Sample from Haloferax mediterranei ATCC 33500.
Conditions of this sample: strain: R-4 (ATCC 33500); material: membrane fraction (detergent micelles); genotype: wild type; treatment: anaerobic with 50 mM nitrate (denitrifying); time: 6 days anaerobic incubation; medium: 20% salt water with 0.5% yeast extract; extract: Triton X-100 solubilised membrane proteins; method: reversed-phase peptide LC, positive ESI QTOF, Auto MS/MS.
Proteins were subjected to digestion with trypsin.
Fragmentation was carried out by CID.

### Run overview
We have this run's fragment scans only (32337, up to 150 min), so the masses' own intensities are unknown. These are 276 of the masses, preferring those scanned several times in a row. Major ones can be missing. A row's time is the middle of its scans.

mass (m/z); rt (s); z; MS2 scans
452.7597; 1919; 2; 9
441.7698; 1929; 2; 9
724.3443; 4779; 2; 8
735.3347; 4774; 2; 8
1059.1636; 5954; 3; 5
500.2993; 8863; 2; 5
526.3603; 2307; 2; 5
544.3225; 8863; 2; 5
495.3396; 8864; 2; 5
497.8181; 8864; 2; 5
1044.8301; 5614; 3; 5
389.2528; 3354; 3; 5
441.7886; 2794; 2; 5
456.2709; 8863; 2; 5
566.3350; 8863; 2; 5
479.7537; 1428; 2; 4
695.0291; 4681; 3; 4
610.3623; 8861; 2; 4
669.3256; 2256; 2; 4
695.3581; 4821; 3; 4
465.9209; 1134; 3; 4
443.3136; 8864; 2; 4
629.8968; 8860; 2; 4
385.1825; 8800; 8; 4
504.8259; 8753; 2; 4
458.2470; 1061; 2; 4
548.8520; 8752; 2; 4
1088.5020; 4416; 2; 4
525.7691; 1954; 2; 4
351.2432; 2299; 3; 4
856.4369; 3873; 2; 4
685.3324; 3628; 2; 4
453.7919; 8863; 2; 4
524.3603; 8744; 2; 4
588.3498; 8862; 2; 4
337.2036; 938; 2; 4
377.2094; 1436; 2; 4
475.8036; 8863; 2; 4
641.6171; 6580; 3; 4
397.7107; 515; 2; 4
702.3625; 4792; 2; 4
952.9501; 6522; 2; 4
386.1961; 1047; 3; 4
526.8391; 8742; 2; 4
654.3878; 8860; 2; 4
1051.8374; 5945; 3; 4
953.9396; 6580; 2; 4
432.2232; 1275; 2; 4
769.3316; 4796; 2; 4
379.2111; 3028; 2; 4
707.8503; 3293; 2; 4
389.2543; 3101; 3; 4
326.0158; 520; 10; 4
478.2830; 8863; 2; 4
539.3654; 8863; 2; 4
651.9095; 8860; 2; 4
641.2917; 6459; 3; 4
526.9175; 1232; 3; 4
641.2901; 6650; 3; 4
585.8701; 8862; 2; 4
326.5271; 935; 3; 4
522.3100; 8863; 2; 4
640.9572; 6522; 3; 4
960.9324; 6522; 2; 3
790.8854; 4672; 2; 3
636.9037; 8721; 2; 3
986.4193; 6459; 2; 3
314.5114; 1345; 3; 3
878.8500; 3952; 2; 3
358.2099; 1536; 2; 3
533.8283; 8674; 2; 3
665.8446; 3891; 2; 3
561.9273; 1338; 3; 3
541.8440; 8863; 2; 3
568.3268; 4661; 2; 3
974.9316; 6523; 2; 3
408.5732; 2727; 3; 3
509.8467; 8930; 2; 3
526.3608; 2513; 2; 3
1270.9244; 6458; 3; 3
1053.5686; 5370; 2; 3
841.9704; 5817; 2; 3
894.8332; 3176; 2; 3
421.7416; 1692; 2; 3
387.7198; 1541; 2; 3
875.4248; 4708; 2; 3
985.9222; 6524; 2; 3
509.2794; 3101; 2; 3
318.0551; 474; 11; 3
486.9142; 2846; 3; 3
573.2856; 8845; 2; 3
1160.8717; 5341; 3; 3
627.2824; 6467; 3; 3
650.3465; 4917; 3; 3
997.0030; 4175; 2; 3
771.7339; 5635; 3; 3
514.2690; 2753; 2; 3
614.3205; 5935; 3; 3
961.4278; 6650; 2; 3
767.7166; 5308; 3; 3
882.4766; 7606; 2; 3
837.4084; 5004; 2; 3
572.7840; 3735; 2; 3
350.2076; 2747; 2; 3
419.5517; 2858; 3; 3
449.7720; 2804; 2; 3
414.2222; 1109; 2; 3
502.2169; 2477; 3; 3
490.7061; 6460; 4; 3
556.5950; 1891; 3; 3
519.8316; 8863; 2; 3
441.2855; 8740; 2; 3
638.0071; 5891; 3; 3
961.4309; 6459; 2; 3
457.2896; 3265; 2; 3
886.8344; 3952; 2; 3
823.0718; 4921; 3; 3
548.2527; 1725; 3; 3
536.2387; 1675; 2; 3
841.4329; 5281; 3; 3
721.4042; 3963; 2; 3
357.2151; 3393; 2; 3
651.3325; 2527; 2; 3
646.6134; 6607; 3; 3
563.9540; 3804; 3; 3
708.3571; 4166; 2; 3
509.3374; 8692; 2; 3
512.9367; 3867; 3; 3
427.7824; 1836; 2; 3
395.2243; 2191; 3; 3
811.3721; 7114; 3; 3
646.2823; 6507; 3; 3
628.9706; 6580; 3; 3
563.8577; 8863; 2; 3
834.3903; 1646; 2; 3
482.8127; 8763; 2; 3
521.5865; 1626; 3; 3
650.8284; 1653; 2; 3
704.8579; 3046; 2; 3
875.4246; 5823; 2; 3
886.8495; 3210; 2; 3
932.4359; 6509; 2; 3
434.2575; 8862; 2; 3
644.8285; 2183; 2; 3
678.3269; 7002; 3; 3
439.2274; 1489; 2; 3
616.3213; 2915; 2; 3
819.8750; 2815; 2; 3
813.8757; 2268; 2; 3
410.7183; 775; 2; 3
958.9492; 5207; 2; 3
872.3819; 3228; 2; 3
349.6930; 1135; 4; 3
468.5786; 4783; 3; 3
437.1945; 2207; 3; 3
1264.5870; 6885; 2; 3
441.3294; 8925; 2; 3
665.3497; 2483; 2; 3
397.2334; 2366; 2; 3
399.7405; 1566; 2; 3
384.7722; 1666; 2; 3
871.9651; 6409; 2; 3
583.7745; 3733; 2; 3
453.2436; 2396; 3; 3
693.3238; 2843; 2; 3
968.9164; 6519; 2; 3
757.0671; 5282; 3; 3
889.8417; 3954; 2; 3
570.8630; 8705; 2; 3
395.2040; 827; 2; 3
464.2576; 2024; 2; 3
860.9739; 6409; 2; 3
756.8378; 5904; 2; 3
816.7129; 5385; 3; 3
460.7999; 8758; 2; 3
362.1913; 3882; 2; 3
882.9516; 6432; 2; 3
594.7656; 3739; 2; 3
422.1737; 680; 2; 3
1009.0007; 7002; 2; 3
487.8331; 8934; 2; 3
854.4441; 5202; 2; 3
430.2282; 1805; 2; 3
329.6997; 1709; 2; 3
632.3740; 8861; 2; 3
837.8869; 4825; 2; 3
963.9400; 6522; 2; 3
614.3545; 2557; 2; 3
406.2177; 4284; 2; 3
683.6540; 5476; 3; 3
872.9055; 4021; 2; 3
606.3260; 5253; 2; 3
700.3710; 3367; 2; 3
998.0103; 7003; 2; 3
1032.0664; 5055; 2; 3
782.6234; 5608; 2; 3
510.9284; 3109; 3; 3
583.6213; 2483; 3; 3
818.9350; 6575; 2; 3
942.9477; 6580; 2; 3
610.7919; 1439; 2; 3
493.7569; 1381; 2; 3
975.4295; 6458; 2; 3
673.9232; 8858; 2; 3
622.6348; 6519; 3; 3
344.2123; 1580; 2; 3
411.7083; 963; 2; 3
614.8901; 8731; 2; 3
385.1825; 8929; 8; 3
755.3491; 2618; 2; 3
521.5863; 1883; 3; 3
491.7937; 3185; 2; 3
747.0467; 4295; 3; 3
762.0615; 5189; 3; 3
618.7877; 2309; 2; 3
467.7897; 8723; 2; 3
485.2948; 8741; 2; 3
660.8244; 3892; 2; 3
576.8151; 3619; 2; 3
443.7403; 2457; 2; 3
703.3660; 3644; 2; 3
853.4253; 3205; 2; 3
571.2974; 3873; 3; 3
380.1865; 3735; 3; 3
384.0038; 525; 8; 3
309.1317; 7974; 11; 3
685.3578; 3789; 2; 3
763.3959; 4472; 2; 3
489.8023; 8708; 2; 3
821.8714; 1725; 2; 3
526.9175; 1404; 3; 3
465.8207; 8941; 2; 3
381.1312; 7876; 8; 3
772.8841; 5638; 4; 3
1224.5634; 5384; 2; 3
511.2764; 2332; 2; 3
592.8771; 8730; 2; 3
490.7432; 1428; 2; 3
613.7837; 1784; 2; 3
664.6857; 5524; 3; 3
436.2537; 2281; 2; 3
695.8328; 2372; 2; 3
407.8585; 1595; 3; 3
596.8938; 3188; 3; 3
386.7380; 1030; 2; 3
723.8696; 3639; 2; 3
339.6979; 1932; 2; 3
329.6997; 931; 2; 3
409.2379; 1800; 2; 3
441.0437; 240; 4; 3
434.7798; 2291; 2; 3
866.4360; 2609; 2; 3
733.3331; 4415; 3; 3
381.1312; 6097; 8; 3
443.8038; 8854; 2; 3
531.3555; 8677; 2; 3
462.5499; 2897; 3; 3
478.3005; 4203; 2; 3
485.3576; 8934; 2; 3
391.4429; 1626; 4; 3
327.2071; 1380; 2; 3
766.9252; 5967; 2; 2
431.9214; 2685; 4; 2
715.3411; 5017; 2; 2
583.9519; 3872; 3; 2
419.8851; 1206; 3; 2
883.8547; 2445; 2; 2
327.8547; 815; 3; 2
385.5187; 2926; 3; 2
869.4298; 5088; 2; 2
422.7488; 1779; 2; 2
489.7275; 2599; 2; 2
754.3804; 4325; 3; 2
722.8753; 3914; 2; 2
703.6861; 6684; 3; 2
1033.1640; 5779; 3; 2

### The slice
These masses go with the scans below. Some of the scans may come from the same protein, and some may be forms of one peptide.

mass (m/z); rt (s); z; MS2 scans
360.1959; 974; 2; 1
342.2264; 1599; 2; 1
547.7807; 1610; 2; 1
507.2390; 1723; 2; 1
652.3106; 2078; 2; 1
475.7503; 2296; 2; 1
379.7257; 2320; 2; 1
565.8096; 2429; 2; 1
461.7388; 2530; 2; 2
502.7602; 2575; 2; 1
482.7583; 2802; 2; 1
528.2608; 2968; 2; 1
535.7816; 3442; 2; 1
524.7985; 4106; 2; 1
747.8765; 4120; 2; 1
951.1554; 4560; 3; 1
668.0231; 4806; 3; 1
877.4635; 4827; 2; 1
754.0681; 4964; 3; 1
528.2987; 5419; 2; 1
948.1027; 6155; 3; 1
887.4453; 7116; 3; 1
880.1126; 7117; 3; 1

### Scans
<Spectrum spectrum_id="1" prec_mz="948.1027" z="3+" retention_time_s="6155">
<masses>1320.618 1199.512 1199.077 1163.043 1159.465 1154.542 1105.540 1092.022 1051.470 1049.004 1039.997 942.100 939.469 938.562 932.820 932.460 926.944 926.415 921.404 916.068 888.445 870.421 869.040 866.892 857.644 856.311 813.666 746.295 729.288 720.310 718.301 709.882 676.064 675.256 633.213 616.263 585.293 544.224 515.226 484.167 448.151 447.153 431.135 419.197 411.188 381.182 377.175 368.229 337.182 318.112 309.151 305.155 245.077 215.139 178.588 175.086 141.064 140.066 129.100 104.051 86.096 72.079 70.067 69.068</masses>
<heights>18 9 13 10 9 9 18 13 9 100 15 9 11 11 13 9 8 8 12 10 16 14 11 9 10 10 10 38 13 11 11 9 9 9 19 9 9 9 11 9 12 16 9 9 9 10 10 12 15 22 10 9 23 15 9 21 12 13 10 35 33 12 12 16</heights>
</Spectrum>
Peptide matches: {"MADEADIPTLVETLDELHEETGEER": "fairly high, 90%"}
Fragment ions: 720.310 (y6), 1049.004 (y18²⁺), 1105.540 (y19²⁺), 1163.043 (y20²⁺), 1320.618 (y23²⁺), 318.112 (b3), 447.153 (b4), 633.213 (b6), 746.295 (b7), 1039.997 (y18-H2O²⁺), 1154.542 (y20-NH3²⁺), 718.301 (a7), 942.100 (p-H2O³⁺), 215.139 (int TL), 245.077 (int DE), 70.067 (imm P), 72.079 (imm V), 86.096 (imm L/I), 104.051 (imm M)

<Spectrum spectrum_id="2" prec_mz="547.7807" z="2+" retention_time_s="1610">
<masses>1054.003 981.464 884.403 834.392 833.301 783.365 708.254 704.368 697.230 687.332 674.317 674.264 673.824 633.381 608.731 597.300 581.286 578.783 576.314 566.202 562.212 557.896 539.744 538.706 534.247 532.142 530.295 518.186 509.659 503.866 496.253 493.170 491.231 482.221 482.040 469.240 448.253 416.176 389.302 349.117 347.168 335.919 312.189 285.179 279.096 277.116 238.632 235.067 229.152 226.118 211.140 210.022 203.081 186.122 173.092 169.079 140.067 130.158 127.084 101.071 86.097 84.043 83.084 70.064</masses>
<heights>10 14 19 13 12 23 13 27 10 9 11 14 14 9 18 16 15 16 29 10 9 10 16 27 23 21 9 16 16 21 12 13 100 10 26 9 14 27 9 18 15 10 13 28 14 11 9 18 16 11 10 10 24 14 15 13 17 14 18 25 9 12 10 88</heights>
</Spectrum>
Peptide matches: {"LPTGETYASR": "high, 99%"}
Fragment ions: 496.253 (y4), 597.300 (y5), 783.365 (y7), 884.403 (y8), 981.464 (y9), 491.231 (y9²⁺), 211.140 (b2), 312.189 (b3), 482.221 (y9-H2O²⁺), 581.286 (b6-H2O), 70.064 (imm P), 84.043 (imm E-H2O), 86.097 (imm L/I)

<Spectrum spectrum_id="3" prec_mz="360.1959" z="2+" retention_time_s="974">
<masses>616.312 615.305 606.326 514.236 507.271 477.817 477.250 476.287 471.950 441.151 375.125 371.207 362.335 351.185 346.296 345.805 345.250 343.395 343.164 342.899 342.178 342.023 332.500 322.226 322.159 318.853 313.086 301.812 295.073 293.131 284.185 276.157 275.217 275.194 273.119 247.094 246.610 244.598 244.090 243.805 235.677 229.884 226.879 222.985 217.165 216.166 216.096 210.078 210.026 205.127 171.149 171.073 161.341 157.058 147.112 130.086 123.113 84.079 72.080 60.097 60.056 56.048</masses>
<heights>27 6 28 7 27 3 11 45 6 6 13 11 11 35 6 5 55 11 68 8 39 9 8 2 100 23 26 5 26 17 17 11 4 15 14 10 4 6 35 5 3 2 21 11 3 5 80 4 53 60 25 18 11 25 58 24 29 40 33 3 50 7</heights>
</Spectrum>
Peptide matches: unassigned

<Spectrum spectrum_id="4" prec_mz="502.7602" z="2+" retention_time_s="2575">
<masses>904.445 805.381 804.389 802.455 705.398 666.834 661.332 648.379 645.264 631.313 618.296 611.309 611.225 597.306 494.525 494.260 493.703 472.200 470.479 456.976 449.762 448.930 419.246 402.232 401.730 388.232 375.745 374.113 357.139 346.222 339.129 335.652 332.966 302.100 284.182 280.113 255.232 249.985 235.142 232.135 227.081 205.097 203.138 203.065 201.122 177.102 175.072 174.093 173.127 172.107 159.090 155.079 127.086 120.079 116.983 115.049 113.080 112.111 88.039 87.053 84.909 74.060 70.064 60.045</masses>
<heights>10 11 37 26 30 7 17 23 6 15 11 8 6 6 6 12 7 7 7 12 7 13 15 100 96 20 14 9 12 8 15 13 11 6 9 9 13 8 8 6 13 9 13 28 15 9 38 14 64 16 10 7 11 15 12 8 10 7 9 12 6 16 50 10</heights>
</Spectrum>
Peptide matches: {"DSPGFIVNR": "fairly high, 90%"}
Fragment ions: 388.232 (y3), 648.379 (y5), 705.398 (y6), 802.455 (y7), 401.730 (y7²⁺), 203.065 (b2), 357.139 (b4), 339.129 (b4-H2O), 88.039 (a1), 175.072 (a2), 60.045 (imm S), 70.064 (imm P), 120.079 (imm F), 402.232 (y7²⁺+i)

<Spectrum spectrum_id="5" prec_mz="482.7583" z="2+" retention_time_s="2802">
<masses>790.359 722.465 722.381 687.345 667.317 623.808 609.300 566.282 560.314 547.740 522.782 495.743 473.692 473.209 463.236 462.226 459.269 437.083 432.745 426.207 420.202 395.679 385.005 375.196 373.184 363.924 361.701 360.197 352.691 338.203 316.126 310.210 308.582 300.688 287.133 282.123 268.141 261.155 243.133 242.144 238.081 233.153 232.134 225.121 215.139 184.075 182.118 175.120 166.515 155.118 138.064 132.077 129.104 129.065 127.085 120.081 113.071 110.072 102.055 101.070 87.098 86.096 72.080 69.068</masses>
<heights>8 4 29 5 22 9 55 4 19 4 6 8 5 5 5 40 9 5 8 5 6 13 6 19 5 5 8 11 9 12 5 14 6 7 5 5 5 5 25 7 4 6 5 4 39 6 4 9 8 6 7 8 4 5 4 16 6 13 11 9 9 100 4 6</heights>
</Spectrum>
Peptide matches: {"EIIFSAER": "high, 98%"}
Fragment ions: 175.120 (y1), 375.196 (y3), 462.226 (y4), 609.300 (y5), 722.381 (y6), 361.701 (y6²⁺), 243.133 (b2), 287.133 (y2-NH3), 352.691 (y6-H2O²⁺), 225.121 (b2-H2O), 338.203 (b3-H2O), 102.055 (a1), 215.139 (a2), 86.096 (imm L/I), 120.081 (imm F), 87.098 (imm L/I+i)

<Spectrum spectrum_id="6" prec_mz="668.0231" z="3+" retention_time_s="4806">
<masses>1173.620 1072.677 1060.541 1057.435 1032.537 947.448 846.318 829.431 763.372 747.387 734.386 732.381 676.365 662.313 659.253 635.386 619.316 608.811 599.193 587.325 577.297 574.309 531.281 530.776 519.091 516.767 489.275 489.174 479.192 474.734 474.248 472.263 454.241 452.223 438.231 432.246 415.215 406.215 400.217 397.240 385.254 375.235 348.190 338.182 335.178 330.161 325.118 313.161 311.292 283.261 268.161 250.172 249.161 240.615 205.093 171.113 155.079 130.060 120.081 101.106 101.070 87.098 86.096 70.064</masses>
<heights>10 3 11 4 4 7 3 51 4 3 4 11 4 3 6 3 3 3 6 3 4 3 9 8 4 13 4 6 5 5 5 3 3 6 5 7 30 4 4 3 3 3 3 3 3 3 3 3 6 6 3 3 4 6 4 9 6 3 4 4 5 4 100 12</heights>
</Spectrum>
Peptide matches: {"LGQPEHDLGLIPGWGGTVR": "high, 99%"}
Fragment ions: 375.235 (y3), 489.275 (y5), 338.182 (y6²⁺), 732.381 (y7), 829.431 (y8), 415.215 (y8²⁺), 171.113 (b2), 662.313 (b6), 947.448 (b9), 1060.541 (b10), 530.776 (b10²⁺), 1173.620 (b11), 587.325 (b11²⁺), 406.215 (y8-H2O²⁺), 454.241 (int IPGW), 479.192 (int PEHD), 70.064 (imm P), 86.096 (imm L/I), 101.070 (imm Q), 87.098 (imm L/I+i), 531.281 (b10²⁺+i)

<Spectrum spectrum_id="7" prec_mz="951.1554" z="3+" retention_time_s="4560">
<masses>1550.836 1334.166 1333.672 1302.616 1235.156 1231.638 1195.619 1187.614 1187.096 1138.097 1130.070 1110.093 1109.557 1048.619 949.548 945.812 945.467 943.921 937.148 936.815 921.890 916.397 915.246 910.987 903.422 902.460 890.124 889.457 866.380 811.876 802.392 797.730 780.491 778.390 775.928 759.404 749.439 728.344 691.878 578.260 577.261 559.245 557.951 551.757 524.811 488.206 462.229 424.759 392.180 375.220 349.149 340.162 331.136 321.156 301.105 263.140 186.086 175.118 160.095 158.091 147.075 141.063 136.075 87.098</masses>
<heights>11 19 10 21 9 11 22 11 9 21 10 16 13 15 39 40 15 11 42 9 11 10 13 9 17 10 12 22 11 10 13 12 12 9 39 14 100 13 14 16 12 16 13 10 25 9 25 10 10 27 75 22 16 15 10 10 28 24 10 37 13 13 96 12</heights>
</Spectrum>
Peptide matches: not identified

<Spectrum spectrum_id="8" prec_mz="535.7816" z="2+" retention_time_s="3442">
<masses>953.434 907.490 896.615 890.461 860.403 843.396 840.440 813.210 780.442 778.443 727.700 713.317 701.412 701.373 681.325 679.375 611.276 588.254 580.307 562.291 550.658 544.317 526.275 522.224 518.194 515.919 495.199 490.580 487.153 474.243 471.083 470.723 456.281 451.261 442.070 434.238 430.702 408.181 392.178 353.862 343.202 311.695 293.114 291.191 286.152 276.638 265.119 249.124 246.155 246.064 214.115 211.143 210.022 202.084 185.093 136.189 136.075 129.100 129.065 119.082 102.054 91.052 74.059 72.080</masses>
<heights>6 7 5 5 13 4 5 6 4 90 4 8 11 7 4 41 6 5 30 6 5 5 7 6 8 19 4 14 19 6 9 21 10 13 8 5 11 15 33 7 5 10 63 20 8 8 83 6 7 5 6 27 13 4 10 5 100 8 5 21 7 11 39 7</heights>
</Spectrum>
Peptide matches: {"YEVVEYLR": "high, 99%"}
Fragment ions: 451.261 (y3), 580.307 (y4), 679.375 (y5), 778.443 (y6), 907.490 (y7), 293.114 (b2), 392.178 (b3), 434.238 (y3-NH3), 562.291 (y4-H2O), 890.461 (y7-NH3), 265.119 (a2), 72.080 (imm V), 102.054 (imm E), 136.075 (imm Y)

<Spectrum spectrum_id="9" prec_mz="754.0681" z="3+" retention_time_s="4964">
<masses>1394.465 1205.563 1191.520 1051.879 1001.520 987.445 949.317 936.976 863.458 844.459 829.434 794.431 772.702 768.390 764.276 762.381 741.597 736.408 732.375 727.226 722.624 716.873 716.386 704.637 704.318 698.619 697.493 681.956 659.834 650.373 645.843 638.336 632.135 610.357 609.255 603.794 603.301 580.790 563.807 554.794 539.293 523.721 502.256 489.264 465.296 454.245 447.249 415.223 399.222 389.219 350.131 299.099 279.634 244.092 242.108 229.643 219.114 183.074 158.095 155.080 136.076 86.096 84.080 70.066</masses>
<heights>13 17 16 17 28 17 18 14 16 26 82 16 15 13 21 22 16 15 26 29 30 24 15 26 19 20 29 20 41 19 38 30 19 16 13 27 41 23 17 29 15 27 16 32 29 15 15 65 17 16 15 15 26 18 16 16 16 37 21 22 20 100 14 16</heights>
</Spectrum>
Peptide matches: {"(+43.01)-SKLGQPEHDLGLIPGWGGTVR": "very low, 35%", "another sequence or form": "medium, 65%"}
Fragment ions: 732.375 (y7), 829.434 (y8), 415.223 (y8²⁺), 1001.520 (y19²⁺), 603.301 (b11²⁺), 659.834 (b12²⁺), 716.386 (b13²⁺), 158.095 (y1-NH3), 539.293 (b5-H2O), 399.222 (int DLGL), 454.245 (int IPGW), 70.066 (imm P), 84.080 (imm K-NH3), 86.096 (imm L/I)

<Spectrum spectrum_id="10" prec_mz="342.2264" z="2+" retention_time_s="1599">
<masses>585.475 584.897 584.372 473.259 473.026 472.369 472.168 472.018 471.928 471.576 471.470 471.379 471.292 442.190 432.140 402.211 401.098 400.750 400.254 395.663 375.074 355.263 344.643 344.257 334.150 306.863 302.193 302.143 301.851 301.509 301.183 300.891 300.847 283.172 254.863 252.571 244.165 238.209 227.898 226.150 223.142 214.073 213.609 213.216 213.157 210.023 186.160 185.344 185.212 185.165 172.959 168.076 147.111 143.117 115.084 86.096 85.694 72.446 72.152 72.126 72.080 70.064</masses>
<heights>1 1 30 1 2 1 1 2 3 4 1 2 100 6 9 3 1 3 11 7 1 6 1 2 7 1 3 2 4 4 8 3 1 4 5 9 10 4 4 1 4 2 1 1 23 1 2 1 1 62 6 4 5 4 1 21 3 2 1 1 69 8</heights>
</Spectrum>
Peptide matches: {"VLAVGPK": "high, 99%"}
Fragment ions: 147.111 (y1), 244.165 (y2), 301.183 (y3), 400.254 (y4), 471.292 (y5), 584.372 (y6), 213.157 (b2), 283.172 (y3-H2O), 185.165 (a2), 70.064 (imm P), 72.080 (imm V), 86.096 (imm L/I)

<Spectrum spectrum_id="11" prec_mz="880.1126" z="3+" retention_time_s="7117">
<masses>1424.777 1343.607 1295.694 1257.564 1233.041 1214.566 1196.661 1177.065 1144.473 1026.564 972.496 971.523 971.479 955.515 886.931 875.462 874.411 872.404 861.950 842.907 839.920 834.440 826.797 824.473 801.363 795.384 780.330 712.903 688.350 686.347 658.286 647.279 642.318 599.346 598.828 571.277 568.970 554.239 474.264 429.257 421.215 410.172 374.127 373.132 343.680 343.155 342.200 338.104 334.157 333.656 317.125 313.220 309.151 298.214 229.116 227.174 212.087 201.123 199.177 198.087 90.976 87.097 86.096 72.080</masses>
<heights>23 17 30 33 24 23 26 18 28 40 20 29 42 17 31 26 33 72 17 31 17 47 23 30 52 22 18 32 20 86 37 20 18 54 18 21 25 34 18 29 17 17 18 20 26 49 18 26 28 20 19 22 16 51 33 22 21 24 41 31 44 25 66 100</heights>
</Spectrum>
Peptide matches: {"LLALMANEVAGLVENEVADPDAIDR": "fairly high, 90%"}
Fragment ions: 474.264 (y4), 686.347 (y6), 343.680 (y6²⁺), 801.363 (y7), 872.404 (y8), 971.479 (y9), 1214.566 (y11), 1343.607 (y12), 227.174 (b2), 298.214 (b3), 955.515 (b9), 1026.564 (b10), 1196.661 (b12), 1424.777 (b14), 571.277 (y5-H2O), 199.177 (a2), 317.125 (int MAN), 342.200 (int LVE), 373.132 (int ENE), 72.080 (imm V), 86.096 (imm L/I)

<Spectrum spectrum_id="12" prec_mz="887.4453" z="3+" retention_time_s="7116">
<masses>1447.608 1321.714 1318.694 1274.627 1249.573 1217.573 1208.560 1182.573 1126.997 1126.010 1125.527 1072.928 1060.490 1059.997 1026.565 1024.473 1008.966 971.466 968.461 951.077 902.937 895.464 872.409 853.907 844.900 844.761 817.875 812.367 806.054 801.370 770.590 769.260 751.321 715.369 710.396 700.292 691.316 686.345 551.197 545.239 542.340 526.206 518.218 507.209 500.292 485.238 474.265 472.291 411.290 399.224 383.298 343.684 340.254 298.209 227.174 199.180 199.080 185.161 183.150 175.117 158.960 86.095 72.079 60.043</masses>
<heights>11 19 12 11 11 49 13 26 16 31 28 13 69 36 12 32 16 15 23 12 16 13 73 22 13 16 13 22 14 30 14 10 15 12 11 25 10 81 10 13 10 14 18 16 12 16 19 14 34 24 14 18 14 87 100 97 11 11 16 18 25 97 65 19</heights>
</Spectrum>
Relative to scan 11, the neutral mass is about 22.00 Da heavier. Recurring here: that scan's b3, b10, y4, y6, y6²⁺, y7, y8 and y9.
Peptide matches: {"LLALMANEVAGLVENEVADPDAIDR and a sodium ion in place of a proton (+21.982 Da), position not fixed by the fragments": "fairly high, 90%"}
Fragment ions: 175.117 (y1), 474.265 (y4), 686.345 (y6), 343.684 (y6²⁺), 801.370 (y7), 872.409 (y8), 971.466 (y9), 817.875 (y15²⁺), 902.937 (y17²⁺), 1024.473 (y19²⁺), 1059.997 (y20²⁺), 1125.527 (y21²⁺), 1217.573 (y23²⁺), 227.174 (b2), 298.209 (b3), 411.290 (b4), 542.340 (b5), 1026.565 (b10), 1447.608 (y13-NH3), 844.900 (y16-NH3²⁺), 1208.560 (y23-H2O²⁺), 710.396 (b7-NH3), 199.180 (a2), 383.298 (a4), 72.079 (imm V), 86.095 (imm L/I), 1060.490 (y20²⁺+i)

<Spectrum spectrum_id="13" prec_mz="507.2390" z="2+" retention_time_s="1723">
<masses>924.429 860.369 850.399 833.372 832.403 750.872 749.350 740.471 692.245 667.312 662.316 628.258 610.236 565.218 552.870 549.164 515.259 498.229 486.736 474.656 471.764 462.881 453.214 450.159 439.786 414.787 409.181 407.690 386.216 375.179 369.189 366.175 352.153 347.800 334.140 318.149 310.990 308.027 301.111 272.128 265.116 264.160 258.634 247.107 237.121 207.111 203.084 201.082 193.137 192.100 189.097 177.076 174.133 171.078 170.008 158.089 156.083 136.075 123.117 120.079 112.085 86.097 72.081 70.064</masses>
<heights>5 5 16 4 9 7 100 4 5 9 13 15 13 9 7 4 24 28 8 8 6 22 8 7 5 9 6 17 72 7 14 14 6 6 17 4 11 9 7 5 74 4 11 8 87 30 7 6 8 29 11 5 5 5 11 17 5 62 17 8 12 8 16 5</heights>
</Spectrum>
Peptide matches: {"YTSFEPGGR": "high, 99%"}
Fragment ions: 386.216 (y4), 515.259 (y5), 662.316 (y6), 749.350 (y7), 375.179 (y7²⁺), 850.399 (y8), 265.116 (b2), 352.153 (b3), 628.258 (b5), 158.089 (y1-NH3), 272.128 (y3-NH3), 369.189 (y4-NH3), 366.175 (y7-H2O²⁺), 832.403 (y8-H2O), 833.372 (y8-NH3), 247.107 (b2-H2O), 334.140 (b3-H2O), 610.236 (b5-H2O), 237.121 (a2), 498.229 (p-H2O²⁺), 70.064 (imm P), 112.085 (imm R-NH3), 120.079 (imm F), 136.075 (imm Y)

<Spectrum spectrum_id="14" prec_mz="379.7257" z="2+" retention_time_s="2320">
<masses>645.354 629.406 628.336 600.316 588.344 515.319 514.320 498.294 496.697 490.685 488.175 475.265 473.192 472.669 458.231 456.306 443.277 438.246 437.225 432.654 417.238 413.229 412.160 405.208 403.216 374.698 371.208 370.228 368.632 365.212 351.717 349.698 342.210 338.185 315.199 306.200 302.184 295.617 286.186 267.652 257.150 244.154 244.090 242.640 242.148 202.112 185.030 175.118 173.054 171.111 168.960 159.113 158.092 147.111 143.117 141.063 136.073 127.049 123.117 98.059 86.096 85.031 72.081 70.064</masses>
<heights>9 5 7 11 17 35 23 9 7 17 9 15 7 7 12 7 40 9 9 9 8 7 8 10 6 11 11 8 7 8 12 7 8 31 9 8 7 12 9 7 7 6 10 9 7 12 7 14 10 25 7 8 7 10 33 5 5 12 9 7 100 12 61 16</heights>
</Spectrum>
Peptide matches: {"GLLNSVR": "very low, 25%", "another sequence or form": "medium, 75%"}
Fragment ions: 175.118 (y1), 475.265 (y4), 588.344 (y5), 171.111 (b2), 158.092 (y1-NH3), 458.231 (y4-NH3), 342.210 (y6-H2O²⁺), 143.117 (a2), 72.081 (imm V), 86.096 (imm L/I)

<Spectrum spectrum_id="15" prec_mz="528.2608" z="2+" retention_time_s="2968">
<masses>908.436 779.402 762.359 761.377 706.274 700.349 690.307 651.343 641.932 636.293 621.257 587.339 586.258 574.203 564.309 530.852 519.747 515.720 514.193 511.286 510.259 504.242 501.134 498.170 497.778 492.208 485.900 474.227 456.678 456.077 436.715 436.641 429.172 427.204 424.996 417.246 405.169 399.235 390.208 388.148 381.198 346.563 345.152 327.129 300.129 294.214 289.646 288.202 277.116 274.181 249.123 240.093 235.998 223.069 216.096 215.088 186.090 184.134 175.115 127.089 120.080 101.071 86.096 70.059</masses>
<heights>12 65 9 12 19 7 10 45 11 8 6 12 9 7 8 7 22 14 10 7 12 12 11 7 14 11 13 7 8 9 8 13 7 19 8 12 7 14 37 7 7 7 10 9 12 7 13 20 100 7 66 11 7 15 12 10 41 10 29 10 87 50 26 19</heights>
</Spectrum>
Peptide matches: {"FEQSFEIR": "high, 99%"}
Fragment ions: 288.202 (y2), 417.246 (y3), 564.309 (y4), 651.343 (y5), 779.402 (y6), 390.208 (y6²⁺), 908.436 (y7), 277.116 (b2), 405.169 (b3), 492.208 (b4), 399.235 (y3-H2O), 381.198 (y6-H2O²⁺), 388.148 (b3-NH3), 621.257 (b5-H2O), 249.123 (a2), 519.747 (p-NH3²⁺), 216.096 (int QS), 86.096 (imm L/I), 101.071 (imm Q), 120.080 (imm F)

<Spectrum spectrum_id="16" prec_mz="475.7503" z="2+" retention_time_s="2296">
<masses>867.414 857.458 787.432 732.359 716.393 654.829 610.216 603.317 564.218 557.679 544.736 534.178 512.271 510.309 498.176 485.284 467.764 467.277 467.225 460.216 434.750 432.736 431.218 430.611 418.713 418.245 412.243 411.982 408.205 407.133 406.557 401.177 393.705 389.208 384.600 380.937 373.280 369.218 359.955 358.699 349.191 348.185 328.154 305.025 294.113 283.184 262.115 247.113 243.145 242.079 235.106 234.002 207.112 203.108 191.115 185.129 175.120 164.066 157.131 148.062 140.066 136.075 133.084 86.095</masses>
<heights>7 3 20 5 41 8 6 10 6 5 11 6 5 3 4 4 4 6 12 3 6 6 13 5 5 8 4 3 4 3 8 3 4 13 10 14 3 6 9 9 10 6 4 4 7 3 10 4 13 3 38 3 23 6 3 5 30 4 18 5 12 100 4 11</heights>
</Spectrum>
Peptide matches: {"YAIEEAVR": "fairly high, 90%"}
Fragment ions: 175.120 (y1), 603.317 (y5), 716.393 (y6), 358.699 (y6²⁺), 787.432 (y7), 235.106 (b2), 348.185 (b3), 207.112 (a2), 185.129 (int AI), 86.095 (imm L/I), 136.075 (imm Y)

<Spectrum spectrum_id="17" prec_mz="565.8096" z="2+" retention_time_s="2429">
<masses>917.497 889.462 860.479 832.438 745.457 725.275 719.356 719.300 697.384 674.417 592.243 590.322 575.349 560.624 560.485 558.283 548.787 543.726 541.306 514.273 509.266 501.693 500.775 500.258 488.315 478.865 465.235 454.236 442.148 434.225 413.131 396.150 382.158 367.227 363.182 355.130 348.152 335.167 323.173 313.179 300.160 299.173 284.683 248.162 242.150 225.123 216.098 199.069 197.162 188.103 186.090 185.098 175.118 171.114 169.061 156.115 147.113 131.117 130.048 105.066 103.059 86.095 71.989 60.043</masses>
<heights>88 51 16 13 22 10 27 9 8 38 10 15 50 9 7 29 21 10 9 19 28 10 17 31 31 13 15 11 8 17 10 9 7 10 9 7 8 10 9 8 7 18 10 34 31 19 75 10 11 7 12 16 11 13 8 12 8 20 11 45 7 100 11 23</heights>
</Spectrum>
Peptide matches: {"IQGLEGVADTK": "high, 99%"}
Fragment ions: 147.113 (y1), 248.162 (y2), 363.182 (y3), 434.225 (y4), 590.322 (y6), 719.356 (y7), 832.438 (y8), 889.462 (y9), 509.266 (y10²⁺), 242.150 (b2), 299.173 (b3), 541.306 (b5), 697.384 (b7), 500.258 (y10-H2O²⁺), 225.123 (b2-NH3), 86.095 (imm L/I)
Likely also present: SQGDAVSTVLR (2+, m/z 566.80): 175.118 (y1), 216.098 (b2), 575.349 (y5), 674.417 (y6), 745.457 (y7), 860.479 (y8)

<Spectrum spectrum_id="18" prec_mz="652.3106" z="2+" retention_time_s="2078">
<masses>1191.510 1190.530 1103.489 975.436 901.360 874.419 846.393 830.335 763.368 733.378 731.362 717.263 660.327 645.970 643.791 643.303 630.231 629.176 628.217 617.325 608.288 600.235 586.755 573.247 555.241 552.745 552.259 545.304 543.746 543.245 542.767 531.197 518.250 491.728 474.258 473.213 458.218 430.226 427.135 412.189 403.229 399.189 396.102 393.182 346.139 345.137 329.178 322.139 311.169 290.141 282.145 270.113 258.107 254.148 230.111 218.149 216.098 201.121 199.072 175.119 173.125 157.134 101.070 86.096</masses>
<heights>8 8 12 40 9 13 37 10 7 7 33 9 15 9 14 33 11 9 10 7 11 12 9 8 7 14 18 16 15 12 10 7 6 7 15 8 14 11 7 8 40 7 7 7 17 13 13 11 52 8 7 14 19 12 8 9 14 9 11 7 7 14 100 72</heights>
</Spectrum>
Peptide matches: {"LSQEDADAALDR": "high, 99%"}
Fragment ions: 175.119 (y1), 290.141 (y2), 403.229 (y3), 474.258 (y4), 545.304 (y5), 660.327 (y6), 731.362 (y7), 846.393 (y8), 975.436 (y9), 1103.489 (y10), 552.259 (y10²⁺), 1190.530 (y11), 201.121 (b2), 329.178 (b3), 458.218 (b4), 573.247 (b5), 830.335 (b8), 543.245 (y10-H2O²⁺), 543.746 (y10-NH3²⁺), 586.755 (y11-H2O²⁺), 311.169 (b3-H2O), 555.241 (b5-H2O), 173.125 (a2), 430.226 (a4), 643.303 (p-H2O²⁺), 643.791 (p-NH3²⁺), 216.098 (int SQ), 230.111 (int QE-CO), 258.107 (int QE), 345.137 (int SQE), 86.096 (imm L/I), 101.070 (imm Q)

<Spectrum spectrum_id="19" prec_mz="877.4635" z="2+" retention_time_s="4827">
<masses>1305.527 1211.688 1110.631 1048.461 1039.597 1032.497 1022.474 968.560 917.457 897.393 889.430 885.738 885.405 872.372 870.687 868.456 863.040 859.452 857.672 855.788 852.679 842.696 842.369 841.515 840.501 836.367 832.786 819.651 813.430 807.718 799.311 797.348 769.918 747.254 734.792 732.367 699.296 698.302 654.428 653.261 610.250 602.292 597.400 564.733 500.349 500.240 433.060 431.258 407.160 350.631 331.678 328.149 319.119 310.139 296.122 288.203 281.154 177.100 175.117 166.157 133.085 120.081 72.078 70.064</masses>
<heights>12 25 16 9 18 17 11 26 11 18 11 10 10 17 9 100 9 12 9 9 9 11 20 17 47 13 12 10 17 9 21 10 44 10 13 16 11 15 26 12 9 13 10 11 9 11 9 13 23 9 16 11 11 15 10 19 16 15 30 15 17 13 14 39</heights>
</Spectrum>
Peptide matches: {"QSPTETAAQWGPVLLR": "high, 99%"}
Fragment ions: 175.117 (y1), 288.203 (y2), 500.349 (y4), 597.400 (y5), 654.428 (y6), 840.501 (y7), 968.560 (y8), 1039.597 (y9), 1110.631 (y10), 1211.688 (y11), 769.918 (y14²⁺), 813.430 (y15²⁺), 296.122 (b3-NH3), 698.302 (b7-NH3), 897.393 (b9-NH3), 868.456 (p-H2O²⁺), 310.139 (int PTE-H2O), 328.149 (int PTE), 70.064 (imm P), 72.078 (imm V)

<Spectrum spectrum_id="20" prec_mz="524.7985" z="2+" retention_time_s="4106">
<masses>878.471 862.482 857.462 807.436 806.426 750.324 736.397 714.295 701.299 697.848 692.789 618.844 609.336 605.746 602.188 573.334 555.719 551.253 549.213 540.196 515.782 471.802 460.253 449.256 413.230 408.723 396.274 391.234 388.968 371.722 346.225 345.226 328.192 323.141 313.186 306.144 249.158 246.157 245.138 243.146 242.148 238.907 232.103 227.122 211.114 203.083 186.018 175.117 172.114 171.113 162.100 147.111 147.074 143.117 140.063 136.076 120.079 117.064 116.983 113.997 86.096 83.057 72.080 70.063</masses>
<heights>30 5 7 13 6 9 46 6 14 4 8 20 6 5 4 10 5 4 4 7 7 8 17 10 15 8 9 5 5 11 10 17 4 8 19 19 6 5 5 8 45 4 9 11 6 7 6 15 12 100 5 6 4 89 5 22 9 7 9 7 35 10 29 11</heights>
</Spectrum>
Peptide matches: {"GIAAYLDAVR": "fairly high, 90%"}
Fragment ions: 175.117 (y1), 345.226 (y3), 460.253 (y4), 573.334 (y5), 736.397 (y6), 807.436 (y7), 878.471 (y8), 171.113 (b2), 242.148 (b3), 313.186 (b4), 143.117 (a2), 515.782 (p-H2O²⁺), 306.144 (int AAY), 72.080 (imm V), 86.096 (imm L/I), 136.076 (imm Y), 172.114 (b2+i)

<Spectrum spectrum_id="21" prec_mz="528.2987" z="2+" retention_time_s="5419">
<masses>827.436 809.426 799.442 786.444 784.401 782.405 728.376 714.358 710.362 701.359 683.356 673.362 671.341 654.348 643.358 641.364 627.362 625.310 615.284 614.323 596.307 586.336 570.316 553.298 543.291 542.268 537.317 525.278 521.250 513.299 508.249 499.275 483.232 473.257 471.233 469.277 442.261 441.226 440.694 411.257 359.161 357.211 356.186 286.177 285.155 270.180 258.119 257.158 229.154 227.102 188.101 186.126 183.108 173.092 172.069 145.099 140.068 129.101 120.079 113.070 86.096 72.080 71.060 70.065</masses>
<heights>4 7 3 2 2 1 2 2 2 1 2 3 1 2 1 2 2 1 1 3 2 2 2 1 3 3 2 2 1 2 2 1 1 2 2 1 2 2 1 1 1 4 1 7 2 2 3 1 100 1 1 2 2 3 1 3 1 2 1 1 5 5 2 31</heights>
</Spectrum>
Peptide matches: {"TALAWAGGVPI": "high, 99%"}
Fragment ions: 229.154 (y2), 442.261 (y5), 513.299 (y6), 173.092 (b2), 286.177 (b3), 357.211 (b4), 543.291 (b5), 614.323 (b6), 671.341 (b7), 728.376 (b8), 827.436 (b9), 525.278 (b5-H2O), 596.307 (b6-H2O), 710.362 (b8-H2O), 809.426 (b9-H2O), 145.099 (a2), 586.336 (a6), 799.442 (a9), 285.155 (int AGGV), 70.065 (imm P), 72.080 (imm V), 86.096 (imm L/I)

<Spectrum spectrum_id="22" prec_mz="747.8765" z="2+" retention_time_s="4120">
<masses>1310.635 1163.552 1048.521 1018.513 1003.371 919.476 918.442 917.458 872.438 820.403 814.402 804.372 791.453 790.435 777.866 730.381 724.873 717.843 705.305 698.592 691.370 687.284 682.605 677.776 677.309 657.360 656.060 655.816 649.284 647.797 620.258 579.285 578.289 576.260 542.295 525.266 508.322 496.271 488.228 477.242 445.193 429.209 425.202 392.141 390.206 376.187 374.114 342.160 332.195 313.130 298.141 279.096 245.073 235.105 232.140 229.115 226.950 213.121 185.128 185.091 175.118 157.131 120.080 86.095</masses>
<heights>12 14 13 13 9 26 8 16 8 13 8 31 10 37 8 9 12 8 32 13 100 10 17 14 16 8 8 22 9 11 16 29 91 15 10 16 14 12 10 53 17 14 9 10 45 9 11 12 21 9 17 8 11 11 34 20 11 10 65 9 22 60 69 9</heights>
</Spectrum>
Peptide matches: {"ALFDEEVLTSGTGR": "high, 99%"}
Fragment ions: 175.118 (y1), 232.140 (y2), 390.206 (y4), 477.242 (y5), 578.289 (y6), 691.370 (y7), 790.435 (y8), 919.476 (y9), 1048.521 (y10), 1163.552 (y11), 1310.635 (y12), 655.816 (y12²⁺), 185.128 (b2), 332.195 (b3), 576.260 (b5), 705.305 (b6), 804.372 (b7), 917.458 (b8), 1018.513 (b9), 429.209 (b4-H2O), 157.131 (a2), 677.309 (a6), 229.115 (int EV), 376.187 (int LFD), 392.141 (int FDE), 86.095 (imm L/I), 120.080 (imm F)

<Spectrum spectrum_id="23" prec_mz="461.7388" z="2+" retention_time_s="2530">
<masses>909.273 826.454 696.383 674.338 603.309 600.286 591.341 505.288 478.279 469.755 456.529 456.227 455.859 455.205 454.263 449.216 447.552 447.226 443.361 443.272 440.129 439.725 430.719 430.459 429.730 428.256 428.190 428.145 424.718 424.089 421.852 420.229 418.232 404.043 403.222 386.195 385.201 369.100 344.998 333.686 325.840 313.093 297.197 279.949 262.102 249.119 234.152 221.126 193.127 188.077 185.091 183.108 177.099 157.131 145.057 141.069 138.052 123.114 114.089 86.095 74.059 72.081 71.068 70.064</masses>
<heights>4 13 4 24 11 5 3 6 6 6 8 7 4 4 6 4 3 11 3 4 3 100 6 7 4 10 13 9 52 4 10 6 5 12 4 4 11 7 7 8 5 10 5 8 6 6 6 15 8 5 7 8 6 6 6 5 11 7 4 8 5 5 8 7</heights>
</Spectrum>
Peptide matches: no peptide assigned

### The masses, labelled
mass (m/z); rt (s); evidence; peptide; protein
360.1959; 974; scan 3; no label; -
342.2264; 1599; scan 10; VLAVGPK; DoxX family protein (A0A4P8P4G9)
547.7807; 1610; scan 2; LPTGETYASR; Uncharacterized protein (I3RBH6)
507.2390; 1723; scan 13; YTSFEPGGR; sdhD
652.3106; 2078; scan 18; LSQEDADAALDR; fadB
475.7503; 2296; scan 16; YAIEEAVR; Uncharacterized protein (I3RBH6)
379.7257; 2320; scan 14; GLLNSVR (only a guess); Uncharacterized protein (I3RBH6), if the peptide is right
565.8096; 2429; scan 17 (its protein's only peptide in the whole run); IQGLEGVADTK; lrp (rests on one peptide)
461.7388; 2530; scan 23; no label; -
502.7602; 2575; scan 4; DSPGFIVNR; fadB
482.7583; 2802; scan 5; EIIFSAER; fadB
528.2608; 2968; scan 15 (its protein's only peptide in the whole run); FEQSFEIR; DUF4382 domain-containing protein (I3R7W2) (rests on one peptide)
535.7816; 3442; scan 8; YEVVEYLR; fadB
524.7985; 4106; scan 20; GIAAYLDAVR; Methyltransferase (I3R4K5)
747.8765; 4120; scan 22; ALFDEEVLTSGTGR; DoxX family protein (A0A4P8P4G9)
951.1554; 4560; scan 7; no label; -
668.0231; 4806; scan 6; LGQPEHDLGLIPGWGGTVR; fadB
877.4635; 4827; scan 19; QSPTETAAQWGPVLLR; DoxX family protein (A0A4P8P4G9)
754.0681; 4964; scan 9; (+43.01)-SKLGQPEHDLGLIPGWGGTVR (only a guess); fadB, if the peptide is right
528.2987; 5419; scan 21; TALAWAGGVPI; sdhD
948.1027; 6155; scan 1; MADEADIPTLVETLDELHEETGEER; fadB
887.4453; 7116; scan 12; LLALMANEVAGLVENEVADPDAIDR with a sodium ion in place of a proton (+21.982 Da); the site is not settled; fadB
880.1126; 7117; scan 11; LLALMANEVAGLVENEVADPDAIDR; fadB

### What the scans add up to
- Scans 1, 4, 5, 6, 8, 11, 12 and 18: 7 peptides of enoyl-CoA hydratase (fadB, I3R8E2). These scans cover residues 62-73, 188-196, 307-331, 346-378, 529-547 and 559-566 of its 658 residues. Scan 9 may belong here too.
- Scans 2 and 16: 2 peptides of Uncharacterized protein (HFX_6470, I3RBH6). These scans cover residues 167-176 and 204-211 of its 309 residues. Scan 14 may belong here too.
- Scans 10, 19 and 22: 3 peptides of DoxX family protein (E6P09_03500, A0A4P8P4G9). These scans cover residues 4-19, 34-40 and 140-153 of its 158 residues.
- Scans 13 and 21: 2 peptides of Succinate dehydrogenase (sdhD, I3R8D7). These scans cover residues 5-13 and 113-123 of its 123 residues.